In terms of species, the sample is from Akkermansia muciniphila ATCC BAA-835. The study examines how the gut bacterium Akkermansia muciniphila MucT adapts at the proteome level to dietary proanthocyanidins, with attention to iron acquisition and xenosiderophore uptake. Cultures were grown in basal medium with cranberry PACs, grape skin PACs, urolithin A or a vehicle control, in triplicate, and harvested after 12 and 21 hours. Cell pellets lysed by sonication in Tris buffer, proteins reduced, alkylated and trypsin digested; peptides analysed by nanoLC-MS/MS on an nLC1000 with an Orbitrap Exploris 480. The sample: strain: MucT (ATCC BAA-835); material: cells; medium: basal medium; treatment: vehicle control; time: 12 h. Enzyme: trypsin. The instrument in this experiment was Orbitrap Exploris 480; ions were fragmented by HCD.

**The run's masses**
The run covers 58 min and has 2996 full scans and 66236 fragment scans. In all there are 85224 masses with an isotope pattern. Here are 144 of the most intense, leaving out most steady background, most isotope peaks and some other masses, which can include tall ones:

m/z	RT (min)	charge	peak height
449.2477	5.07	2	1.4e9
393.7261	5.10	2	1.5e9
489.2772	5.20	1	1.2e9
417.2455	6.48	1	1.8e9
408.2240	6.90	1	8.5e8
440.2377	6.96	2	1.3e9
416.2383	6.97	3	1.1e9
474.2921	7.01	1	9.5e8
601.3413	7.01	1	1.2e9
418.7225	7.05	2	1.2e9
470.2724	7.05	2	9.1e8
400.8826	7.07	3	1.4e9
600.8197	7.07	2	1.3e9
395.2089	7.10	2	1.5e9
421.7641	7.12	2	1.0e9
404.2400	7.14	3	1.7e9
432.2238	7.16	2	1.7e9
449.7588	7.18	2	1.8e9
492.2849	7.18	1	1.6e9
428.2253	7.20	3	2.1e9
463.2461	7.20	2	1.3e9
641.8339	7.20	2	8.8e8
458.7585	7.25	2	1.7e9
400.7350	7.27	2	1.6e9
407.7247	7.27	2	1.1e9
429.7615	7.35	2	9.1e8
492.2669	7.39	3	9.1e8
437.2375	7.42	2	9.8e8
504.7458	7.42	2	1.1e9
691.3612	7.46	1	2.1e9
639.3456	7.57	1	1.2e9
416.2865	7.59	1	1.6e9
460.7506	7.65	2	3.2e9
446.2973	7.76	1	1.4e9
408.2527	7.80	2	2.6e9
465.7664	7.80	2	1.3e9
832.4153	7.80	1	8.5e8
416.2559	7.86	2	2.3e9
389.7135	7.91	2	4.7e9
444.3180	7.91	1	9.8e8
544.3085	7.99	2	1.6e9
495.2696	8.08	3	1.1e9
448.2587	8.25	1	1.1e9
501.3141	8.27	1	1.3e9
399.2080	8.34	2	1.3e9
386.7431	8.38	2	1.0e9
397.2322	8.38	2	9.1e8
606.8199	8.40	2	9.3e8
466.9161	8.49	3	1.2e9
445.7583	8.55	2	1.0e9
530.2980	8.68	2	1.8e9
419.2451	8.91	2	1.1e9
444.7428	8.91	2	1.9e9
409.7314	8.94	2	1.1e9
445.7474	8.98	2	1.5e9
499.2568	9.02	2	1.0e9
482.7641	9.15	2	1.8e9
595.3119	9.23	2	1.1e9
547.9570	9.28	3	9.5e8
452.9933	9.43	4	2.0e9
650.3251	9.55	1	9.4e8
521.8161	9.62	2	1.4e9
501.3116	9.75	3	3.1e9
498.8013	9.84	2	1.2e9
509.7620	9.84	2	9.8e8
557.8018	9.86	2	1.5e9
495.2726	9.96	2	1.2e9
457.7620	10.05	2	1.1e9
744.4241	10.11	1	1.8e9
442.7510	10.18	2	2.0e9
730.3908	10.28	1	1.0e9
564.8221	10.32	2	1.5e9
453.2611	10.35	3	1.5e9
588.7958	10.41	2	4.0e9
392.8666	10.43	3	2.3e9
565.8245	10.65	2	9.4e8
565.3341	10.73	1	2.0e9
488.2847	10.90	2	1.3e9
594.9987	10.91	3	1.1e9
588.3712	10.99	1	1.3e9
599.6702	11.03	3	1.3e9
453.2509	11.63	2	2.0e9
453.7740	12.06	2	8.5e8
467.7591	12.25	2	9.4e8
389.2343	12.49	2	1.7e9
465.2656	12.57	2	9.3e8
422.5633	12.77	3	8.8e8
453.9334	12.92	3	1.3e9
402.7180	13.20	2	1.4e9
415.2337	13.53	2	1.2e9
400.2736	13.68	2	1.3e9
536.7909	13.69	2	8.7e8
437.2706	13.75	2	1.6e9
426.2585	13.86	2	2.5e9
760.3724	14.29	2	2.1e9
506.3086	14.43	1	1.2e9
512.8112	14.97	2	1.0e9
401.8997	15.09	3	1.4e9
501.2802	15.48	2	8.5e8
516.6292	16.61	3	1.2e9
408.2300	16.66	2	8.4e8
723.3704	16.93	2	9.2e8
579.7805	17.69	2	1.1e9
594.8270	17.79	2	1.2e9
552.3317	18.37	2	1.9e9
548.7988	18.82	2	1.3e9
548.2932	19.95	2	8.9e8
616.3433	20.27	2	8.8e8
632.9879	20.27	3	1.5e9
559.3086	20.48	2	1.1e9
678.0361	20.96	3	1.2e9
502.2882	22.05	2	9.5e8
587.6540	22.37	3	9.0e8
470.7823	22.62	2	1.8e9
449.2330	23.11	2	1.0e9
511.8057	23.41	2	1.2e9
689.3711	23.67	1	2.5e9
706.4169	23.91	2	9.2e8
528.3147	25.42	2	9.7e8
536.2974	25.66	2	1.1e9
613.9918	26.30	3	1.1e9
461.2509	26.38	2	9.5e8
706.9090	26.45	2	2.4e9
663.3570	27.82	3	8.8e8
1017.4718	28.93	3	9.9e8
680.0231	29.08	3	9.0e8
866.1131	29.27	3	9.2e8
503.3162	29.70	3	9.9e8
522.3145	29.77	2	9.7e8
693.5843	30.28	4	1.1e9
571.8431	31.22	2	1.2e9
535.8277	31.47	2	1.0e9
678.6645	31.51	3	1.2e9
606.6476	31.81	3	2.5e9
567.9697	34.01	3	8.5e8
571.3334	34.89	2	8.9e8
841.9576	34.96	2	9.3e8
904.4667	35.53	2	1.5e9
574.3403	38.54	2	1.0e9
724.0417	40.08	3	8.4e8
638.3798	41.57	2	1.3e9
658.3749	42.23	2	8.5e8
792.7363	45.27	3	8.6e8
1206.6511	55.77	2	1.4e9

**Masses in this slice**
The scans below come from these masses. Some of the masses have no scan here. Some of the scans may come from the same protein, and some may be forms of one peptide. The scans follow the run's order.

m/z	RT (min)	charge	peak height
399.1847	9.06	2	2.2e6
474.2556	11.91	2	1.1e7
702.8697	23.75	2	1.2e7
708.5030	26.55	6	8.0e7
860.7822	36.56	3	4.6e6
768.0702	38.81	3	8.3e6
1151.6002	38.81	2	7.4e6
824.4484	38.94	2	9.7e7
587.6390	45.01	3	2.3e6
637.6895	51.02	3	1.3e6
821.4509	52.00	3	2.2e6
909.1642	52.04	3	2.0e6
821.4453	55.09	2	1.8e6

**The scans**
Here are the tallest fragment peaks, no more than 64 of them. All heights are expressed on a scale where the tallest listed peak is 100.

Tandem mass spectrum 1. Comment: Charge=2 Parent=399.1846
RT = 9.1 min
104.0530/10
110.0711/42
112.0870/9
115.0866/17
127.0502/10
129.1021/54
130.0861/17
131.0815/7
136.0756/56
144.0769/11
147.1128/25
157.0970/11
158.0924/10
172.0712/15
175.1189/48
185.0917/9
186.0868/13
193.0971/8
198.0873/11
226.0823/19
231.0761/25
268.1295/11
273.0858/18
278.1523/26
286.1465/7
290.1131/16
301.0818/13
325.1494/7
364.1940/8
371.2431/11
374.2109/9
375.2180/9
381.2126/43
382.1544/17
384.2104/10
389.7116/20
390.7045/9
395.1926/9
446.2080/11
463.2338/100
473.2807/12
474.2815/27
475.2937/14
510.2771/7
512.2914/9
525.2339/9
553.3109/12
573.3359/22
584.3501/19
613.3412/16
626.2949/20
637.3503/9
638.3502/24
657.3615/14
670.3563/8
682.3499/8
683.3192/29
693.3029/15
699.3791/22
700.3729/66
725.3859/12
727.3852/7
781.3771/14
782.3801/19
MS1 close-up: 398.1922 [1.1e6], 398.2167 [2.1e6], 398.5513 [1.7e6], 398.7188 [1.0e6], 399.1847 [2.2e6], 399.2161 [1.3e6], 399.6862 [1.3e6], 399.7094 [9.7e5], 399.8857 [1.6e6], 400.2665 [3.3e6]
Ranking:
* NGYGQMK	firm, 99%
Source protein: Helicase ATP-dependent domain protein (Amuc_1633, B2UM09)
Interpreted peaks: immonium M (104.0530) | y1-H2O (129.1021) | y1-NH3 (130.0861) | immonium Y (136.0756) | a2 (144.0769) | y1 (147.1128) | b2 (172.0712) | y2 (278.1523) | y4-NH3 (446.2080) | y4 (463.2338) | y5 (626.2949) | y6 (683.3192)

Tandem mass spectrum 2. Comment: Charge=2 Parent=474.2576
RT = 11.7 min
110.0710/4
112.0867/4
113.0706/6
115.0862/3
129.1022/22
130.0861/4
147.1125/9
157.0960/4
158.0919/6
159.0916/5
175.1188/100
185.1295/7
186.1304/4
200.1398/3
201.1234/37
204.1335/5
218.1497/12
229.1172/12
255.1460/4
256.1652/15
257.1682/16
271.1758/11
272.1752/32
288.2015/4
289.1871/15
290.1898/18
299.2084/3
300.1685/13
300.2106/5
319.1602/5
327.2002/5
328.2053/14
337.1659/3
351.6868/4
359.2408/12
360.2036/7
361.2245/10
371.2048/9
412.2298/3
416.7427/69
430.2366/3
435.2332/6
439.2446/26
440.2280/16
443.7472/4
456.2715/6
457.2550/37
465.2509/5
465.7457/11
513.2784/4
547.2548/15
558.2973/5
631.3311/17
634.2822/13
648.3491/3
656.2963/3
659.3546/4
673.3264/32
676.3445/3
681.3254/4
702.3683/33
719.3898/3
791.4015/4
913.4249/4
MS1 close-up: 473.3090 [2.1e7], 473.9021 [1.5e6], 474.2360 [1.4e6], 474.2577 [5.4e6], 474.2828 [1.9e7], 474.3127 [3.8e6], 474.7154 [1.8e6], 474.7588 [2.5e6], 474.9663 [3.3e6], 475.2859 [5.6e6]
Ranking:
* DLAGRYPR	firm, 99%
Source protein: Helicase ATP-dependent domain protein (Amuc_1633, B2UM09)
Interpreted peaks: immonium R-NH3 (112.0867) | y1-NH3 (158.0919) | y1 (175.1188) | internal-LA (185.1295) | a2 (201.1234) | b2 (229.1172) | y2-NH3 (255.1460) | y2 (272.1752) | y6-NH3++ (351.6868) | y6++ (360.2036) | y7++ (416.7427) | y3 (435.2332) | p-H2O++ (465.2509) | p-NH3++ (465.7457) | b5 (513.2784) | y5-NH3 (631.3311) | y5 (648.3491) | b6 (676.3445) | y6-NH3 (702.3683) | y6 (719.3898)
Further peaks fit a co-eluting peptide: TRTAQDISPMDGK/3 at m/z 473.90, with y1 (147.1125) | y2 (204.1335) | y3 (319.1602) | y5 (547.2548) | b5 (558.2973) | y6 (634.2822) | b6 (673.3264)

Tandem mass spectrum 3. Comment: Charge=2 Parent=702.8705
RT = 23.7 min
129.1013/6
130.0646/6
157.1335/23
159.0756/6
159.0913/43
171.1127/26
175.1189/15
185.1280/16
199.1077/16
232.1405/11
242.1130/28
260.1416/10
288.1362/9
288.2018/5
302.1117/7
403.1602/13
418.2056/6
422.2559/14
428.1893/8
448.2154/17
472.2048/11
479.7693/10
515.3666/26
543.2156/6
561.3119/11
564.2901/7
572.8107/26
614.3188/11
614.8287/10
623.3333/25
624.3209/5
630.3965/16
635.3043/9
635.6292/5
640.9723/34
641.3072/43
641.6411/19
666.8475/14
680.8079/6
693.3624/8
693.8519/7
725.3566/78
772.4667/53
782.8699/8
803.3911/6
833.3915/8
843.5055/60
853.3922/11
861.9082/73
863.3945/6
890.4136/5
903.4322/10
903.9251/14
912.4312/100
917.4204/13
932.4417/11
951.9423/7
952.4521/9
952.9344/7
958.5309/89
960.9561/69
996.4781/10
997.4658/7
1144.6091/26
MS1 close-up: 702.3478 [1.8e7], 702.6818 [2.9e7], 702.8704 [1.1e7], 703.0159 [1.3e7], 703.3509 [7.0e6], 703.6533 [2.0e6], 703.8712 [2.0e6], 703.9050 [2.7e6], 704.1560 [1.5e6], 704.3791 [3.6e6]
Ranking: unassigned
Part of the spectrum fits: ASTWDAAADKVIR/2 at m/z 702.37, with b2 (159.0756) | y1 (175.1189) | y2 (288.2018) | y4 (515.3666) | y5 (630.3965) | y7 (772.4667) | y8 (843.5055) | y9 (958.5309) | y10 (1144.6091)

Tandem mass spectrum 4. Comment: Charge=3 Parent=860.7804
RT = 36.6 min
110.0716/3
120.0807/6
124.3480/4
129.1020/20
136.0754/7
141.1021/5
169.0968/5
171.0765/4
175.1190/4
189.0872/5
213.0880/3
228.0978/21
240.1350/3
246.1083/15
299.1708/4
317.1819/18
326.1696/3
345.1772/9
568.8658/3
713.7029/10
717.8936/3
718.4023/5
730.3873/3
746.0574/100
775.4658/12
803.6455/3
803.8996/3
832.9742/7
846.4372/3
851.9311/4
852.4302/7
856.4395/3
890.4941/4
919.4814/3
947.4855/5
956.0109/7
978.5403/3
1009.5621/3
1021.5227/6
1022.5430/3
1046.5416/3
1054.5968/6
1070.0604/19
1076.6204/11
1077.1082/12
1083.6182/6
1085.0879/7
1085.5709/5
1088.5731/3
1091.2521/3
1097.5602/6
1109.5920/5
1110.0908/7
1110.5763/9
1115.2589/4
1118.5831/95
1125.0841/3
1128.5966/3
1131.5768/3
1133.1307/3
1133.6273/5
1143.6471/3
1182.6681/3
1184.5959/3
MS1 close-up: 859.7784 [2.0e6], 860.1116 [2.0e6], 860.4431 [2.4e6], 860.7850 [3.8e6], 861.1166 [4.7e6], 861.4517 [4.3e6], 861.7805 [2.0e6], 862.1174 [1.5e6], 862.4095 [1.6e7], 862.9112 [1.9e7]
Ranking:
* STGVPPMMDDAGLGDRGLIVVVQPR	good, 90%
Source protein: Helicase ATP-dependent domain protein (Amuc_1633, B2UM09)
Interpreted peaks: b2-H2O (171.0765) | y1 (175.1190) | b2 (189.0872) | b3-H2O (228.0978) | b3 (246.1083) | internal-AGLG (299.1708) | a4 (317.1819) | b4 (345.1772) | y10++ (568.8658) | y15++ (775.4658) | y16++ (832.9742) | y17++ (890.4941) | y18-NH3++ (947.4855) | y18++ (956.0109) | y19++ (1021.5227) | y20++ (1070.0604) | y21++ (1118.5831)

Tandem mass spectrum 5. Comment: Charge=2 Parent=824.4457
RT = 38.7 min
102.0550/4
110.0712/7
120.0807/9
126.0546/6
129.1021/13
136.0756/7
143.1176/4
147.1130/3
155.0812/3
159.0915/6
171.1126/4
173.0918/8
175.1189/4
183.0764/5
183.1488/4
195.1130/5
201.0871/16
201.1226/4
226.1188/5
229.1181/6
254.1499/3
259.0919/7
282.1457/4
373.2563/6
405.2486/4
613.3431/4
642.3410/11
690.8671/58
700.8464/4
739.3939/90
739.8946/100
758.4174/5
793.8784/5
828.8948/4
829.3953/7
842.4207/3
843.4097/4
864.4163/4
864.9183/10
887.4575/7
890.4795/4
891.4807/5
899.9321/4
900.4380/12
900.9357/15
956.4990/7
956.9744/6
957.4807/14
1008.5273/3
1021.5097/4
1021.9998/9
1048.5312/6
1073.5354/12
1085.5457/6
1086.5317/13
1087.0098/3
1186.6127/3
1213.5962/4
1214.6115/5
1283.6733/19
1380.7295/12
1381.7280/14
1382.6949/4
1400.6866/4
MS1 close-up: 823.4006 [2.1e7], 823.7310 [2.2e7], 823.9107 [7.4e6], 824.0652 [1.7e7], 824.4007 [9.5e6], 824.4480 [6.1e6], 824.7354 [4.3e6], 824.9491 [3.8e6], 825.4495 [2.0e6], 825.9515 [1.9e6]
Ranking:
* VAPPPIWEQAADVVR	firm, 99%
Source protein: Helicase ATP-dependent domain protein (Amuc_1633, B2UM09)
Interpreted peaks: immonium E (102.0550) | a2 (143.1176) | immonium W (159.0915) | b2 (171.1126) | y1 (175.1189) | y3 (373.2563) | internal-PPPI (405.2486) | y11++ (642.3410) | y12++ (690.8671) | y13++ (739.3939) | y13++ isotope (739.8946) | y7 (758.4174) | y8 (887.4575) | b8 (890.4795) | y9 (1073.5354) | y10 (1186.6127) | y11 (1283.6733) | y12 (1380.7295) | y12 isotope (1381.7280)

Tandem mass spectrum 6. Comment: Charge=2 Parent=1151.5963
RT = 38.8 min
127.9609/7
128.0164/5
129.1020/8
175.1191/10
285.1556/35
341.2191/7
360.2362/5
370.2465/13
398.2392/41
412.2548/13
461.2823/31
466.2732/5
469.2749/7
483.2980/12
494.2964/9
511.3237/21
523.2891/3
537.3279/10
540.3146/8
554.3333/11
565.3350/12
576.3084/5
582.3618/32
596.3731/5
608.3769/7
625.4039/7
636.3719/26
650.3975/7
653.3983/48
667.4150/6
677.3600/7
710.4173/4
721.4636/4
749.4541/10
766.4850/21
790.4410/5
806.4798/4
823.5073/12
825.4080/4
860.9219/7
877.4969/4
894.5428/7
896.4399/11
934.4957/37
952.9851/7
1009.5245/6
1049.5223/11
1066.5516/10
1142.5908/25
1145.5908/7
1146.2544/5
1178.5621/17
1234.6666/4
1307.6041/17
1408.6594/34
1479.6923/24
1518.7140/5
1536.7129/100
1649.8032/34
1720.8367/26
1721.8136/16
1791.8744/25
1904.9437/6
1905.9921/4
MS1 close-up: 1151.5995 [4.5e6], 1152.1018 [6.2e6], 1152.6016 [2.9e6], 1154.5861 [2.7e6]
Ranking:
* AVNLLAALGATEEDGSLTDTGKR	firm, 99%
Source protein: Helicase ATP-dependent domain protein (Amuc_1633, B2UM09)
Interpreted peaks: y1 (175.1191) | b3 (285.1556) | internal-NLL (341.2191) | y3 (360.2362) | a4 (370.2465) | b4 (398.2392) | internal-NLLA (412.2548) | y4 (461.2823) | b5-NH3 (494.2964) | b5 (511.3237) | b6-NH3 (565.3350) | y5 (576.3084) | b6 (582.3618) | a7 (625.4039) | b7-NH3 (636.3719) | b7 (653.3983) | y6 (677.3600) | b8-NH3 (749.4541) | b8 (766.4850) | y7 (790.4410) | b9-NH3 (806.4798) | b9 (823.5073) | y16++ (825.4080) | y17++ (860.9219) | b10 (894.5428) | y18++ (896.4399) | y9 (934.4957) | y19++ (952.9851) | y20++ (1009.5245) | y10 (1049.5223) | y21++ (1066.5516) | p-H2O++ (1142.5908) | y11 (1178.5621) | y12 (1307.6041) | y13 (1408.6594) | y14 (1479.6923) | y15-H2O (1518.7140) | y15 (1536.7129) | y16 (1649.8032) | y17 (1720.8367) | y18 (1791.8744) | y19 (1904.9437)

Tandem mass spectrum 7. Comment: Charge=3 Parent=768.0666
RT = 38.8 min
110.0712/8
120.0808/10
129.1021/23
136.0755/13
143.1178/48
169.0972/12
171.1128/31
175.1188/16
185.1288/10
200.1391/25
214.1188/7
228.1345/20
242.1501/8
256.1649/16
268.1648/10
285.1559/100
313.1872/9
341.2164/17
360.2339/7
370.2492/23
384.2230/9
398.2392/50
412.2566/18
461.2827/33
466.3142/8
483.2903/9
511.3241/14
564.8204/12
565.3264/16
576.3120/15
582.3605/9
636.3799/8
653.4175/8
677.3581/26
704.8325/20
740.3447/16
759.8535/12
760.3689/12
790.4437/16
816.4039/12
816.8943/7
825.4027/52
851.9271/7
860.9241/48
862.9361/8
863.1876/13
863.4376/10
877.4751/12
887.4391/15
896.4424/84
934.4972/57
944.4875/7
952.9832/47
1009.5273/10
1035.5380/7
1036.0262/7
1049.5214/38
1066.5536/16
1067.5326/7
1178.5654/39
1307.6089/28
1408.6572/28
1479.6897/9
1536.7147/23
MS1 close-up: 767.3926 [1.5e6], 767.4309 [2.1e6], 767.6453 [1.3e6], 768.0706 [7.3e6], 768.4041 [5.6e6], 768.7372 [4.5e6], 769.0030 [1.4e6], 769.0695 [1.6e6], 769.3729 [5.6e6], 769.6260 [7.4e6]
The same neutral mass as scan 6, at another charge and at about the same time. The peaks in common include that scan's y14, y15, y16++, y17++, y18++, y19++, y20++ and y21++.
Ranking:
* AVNLLAALGATEEDGSLTDTGKR	firm, 99%
Source protein: Helicase ATP-dependent domain protein (Amuc_1633, B2UM09)
Interpreted peaks: a2 (143.1178) | b2 (171.1128) | y1 (175.1188) | internal-LA (185.1288) | internal-NL-CO (200.1391) | internal-VN (214.1188) | internal-NL (228.1345) | internal-ALG (242.1501) | internal-LAA (256.1649) | b3 (285.1559) | internal-AALG (313.1872) | internal-NLL (341.2164) | y3 (360.2339) | b4 (398.2392) | internal-NLLA (412.2566) | y4 (461.2827) | b5 (511.3241) | y5 (576.3120) | b6 (582.3605) | y6 (677.3581) | y13++ (704.8325) | y14++ (740.3447) | y15-H2O++ (759.8535) | y7 (790.4437) | y16-H2O++ (816.4039) | y16-NH3++ (816.8943) | y16++ (825.4027) | y17++ (860.9241) | y8 (877.4751) | y18-H2O++ (887.4391) | y18++ (896.4424) | y9 (934.4972) | y19++ (952.9832) | y20++ (1009.5273) | y10 (1049.5214) | y21++ (1066.5536) | y11 (1178.5654) | y12 (1307.6089) | y13 (1408.6572) | y14 (1479.6897) | y15 (1536.7147)

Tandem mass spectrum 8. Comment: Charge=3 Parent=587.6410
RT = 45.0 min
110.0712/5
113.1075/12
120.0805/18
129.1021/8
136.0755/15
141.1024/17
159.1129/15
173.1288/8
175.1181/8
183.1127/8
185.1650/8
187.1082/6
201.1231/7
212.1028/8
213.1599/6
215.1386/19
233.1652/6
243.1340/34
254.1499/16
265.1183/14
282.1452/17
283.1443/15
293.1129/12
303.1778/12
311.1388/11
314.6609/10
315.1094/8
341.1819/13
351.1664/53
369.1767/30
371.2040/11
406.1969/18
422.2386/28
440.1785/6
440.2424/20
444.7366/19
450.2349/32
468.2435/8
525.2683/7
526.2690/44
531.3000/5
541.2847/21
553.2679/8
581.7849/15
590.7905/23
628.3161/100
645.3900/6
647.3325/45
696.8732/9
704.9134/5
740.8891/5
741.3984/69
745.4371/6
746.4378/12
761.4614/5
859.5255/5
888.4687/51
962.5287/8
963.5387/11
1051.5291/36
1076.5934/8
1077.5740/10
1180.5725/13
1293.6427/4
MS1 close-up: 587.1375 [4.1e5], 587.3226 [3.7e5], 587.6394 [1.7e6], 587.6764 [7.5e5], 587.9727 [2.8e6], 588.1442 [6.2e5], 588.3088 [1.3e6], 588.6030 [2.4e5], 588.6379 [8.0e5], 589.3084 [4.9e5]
Ranking: no confident match

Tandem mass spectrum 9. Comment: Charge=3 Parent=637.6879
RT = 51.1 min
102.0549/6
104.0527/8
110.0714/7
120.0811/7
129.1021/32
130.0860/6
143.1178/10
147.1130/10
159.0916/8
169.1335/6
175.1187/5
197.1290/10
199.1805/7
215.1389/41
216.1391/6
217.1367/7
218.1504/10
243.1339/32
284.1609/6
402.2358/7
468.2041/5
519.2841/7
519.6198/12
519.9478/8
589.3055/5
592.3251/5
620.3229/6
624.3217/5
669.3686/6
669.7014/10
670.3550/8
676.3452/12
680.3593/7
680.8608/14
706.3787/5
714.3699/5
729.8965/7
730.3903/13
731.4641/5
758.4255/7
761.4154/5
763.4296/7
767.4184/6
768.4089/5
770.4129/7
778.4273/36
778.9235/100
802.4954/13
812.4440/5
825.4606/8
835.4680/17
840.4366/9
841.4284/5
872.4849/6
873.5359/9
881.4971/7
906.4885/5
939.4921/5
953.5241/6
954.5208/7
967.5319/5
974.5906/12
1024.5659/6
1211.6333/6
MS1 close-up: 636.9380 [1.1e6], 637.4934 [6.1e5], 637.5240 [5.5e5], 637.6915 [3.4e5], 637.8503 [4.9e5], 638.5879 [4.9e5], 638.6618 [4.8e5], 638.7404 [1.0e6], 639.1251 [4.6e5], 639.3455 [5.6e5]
Ranking:
* EIIPVLRDWLSGWQAK	good, 85%
* EILPVLRDWLSGWQAK	speculative, 10%
These differ only by I and L, which have the same mass.
Source protein: Helicase ATP-dependent domain protein (Amuc_1633, B2UM09)
Interpreted peaks, assuming the first: a1 (102.0549) | y1-H2O (129.1021) | y1-NH3 (130.0860) | y1 (147.1130) | immonium W (159.0916) | a2 (215.1389) | y2 (218.1504) | b2 (243.1339) | y13+++ (519.2841) | y13+++ isotope (519.6198) | y5 (589.3055) | y6 (676.3452) | y11++ (680.3593) | y12++ (729.8965) | internal-PVLRDW (767.4184) | y13++ (778.4273)

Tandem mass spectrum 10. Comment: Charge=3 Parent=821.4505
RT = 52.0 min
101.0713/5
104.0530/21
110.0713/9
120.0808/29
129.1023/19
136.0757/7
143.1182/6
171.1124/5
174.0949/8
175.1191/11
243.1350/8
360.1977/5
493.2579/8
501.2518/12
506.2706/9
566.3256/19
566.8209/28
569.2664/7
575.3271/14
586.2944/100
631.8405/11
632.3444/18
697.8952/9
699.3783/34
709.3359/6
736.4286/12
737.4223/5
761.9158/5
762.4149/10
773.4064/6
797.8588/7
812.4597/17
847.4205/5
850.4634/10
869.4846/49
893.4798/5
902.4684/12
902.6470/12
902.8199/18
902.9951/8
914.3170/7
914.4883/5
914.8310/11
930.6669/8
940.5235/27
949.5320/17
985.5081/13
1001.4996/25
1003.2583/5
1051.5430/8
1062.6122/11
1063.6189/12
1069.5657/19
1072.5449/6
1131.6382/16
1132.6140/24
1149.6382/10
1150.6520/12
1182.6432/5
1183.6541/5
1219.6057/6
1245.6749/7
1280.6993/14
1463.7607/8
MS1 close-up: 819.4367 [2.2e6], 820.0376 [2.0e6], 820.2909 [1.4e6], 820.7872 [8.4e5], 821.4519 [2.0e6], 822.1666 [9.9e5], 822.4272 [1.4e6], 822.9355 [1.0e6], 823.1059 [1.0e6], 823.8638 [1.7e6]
Ranking:
* KGPLPEVEVISMLEAGLIPENAR	firm, 99%
Source protein: RDD domain containing protein (Amuc_0181, B2ULY1)
Interpreted peaks: immonium M (104.0530) | internal-GL-CO (143.1182) | internal-GL (171.1124) | y1 (175.1191) | internal-LE (243.1350) | y3 (360.1977) | b11-H2O++ (566.3256) | b11-NH3++ (566.8209) | y5-NH3 (569.2664) | b11++ (575.3271) | y5 (586.2944) | b12-H2O++ (631.8405) | b12-NH3++ (632.3444) | y6 (699.3783) | b14++ (761.9158) | b14++ isotope (762.4149) | y7 (812.4597) | b8 (850.4634) | y8 (869.4846) | y9 (940.5235) | b9 (949.5320) | y18++ (985.5081) | y10-H2O (1051.5430) | b10 (1062.6122) | b10 isotope (1063.6189) | y10 (1069.5657) | b11-H2O (1131.6382) | b11-NH3 (1132.6140) | b11 (1149.6382) | y11 (1182.6432) | y11 isotope (1183.6541) | b12 (1280.6993)

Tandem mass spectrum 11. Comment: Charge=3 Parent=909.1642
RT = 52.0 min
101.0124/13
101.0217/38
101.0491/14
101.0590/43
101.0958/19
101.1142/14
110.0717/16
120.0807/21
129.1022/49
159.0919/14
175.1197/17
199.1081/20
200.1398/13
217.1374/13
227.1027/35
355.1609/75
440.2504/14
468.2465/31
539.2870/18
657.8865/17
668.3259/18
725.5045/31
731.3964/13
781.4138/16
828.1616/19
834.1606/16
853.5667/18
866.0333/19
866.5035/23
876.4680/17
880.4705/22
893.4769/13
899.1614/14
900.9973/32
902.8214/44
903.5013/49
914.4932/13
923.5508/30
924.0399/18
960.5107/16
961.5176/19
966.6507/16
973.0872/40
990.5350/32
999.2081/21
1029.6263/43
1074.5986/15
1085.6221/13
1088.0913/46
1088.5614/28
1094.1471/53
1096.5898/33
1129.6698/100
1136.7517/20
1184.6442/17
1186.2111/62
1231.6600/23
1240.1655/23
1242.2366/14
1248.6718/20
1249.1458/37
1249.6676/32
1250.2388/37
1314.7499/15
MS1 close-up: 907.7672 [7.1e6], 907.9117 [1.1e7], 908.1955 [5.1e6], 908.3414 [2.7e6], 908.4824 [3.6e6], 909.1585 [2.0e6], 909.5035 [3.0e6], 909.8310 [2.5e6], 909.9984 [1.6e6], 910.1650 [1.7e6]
Ranking:
* VFSSLPIEEIRGELMEALRVPSPR	tentative, 60%
Source protein: Helicase ATP-dependent domain protein (Amuc_1633, B2UM09), if the peptide is right
Interpreted peaks: immonium F (120.0807) | y1 (175.1197) | p-NH3+++ (903.5013) | y19-NH3++ (1088.0913) | y19++ (1096.5898) | y22-NH3++ (1231.6600) | y22++ (1240.1655)

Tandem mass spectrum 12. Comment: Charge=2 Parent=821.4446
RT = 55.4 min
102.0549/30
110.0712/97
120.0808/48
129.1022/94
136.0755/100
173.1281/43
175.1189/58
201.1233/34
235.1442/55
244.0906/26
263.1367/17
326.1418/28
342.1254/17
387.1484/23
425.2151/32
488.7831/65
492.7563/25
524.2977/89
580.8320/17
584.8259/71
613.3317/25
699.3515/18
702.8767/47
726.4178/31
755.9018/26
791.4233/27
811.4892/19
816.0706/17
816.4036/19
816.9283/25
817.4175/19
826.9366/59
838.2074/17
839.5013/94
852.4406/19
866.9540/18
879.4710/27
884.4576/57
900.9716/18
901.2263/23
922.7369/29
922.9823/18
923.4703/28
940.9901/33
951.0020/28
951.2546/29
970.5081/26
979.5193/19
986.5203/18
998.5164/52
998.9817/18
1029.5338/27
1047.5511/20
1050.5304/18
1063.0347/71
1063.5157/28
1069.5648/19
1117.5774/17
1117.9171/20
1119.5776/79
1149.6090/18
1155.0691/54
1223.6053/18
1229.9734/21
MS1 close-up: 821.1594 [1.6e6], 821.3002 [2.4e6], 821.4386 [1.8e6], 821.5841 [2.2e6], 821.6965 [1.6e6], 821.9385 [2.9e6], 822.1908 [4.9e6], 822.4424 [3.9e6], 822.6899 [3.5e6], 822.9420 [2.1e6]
Ranking: unassigned

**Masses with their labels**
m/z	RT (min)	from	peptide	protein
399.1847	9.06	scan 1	NGYGQMK	Helicase ATP-dependent domain protein (B2UM09)
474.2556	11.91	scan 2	DLAGRYPR	Helicase ATP-dependent domain protein (B2UM09)
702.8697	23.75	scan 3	unknown	-
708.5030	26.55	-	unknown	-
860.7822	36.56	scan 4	STGVPPMMDDAGLGDRGLIVVVQPR	Helicase ATP-dependent domain protein (B2UM09)
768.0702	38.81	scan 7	AVNLLAALGATEEDGSLTDTGKR	Helicase ATP-dependent domain protein (B2UM09)
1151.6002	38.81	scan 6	AVNLLAALGATEEDGSLTDTGKR	Helicase ATP-dependent domain protein (B2UM09)
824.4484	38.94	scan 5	VAPPPIWEQAADVVR	Helicase ATP-dependent domain protein (B2UM09)
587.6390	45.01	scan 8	unknown	-
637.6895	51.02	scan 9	EIIPVLRDWLSGWQAK	Helicase ATP-dependent domain protein (B2UM09)
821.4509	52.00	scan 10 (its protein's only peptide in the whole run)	KGPLPEVEVISMLEAGLIPENAR	RDD domain containing protein (B2ULY1) (rests on one peptide)
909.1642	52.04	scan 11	VFSSLPIEEIRGELMEALRVPSPR (uncertain)	Helicase ATP-dependent domain protein (B2UM09), if the peptide is right
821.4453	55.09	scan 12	unknown	-

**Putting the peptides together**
- Scans 1, 2, 4, 5, 6, 7 and 9: 6 peptides of Helicase ATP-dependent domain protein (Amuc_1633, B2UM09). These scans cover residues 37-61, 205-219, 403-425, 738-753, 830-836 and 838-845 of its 861 residues. Scan 11 may belong here too.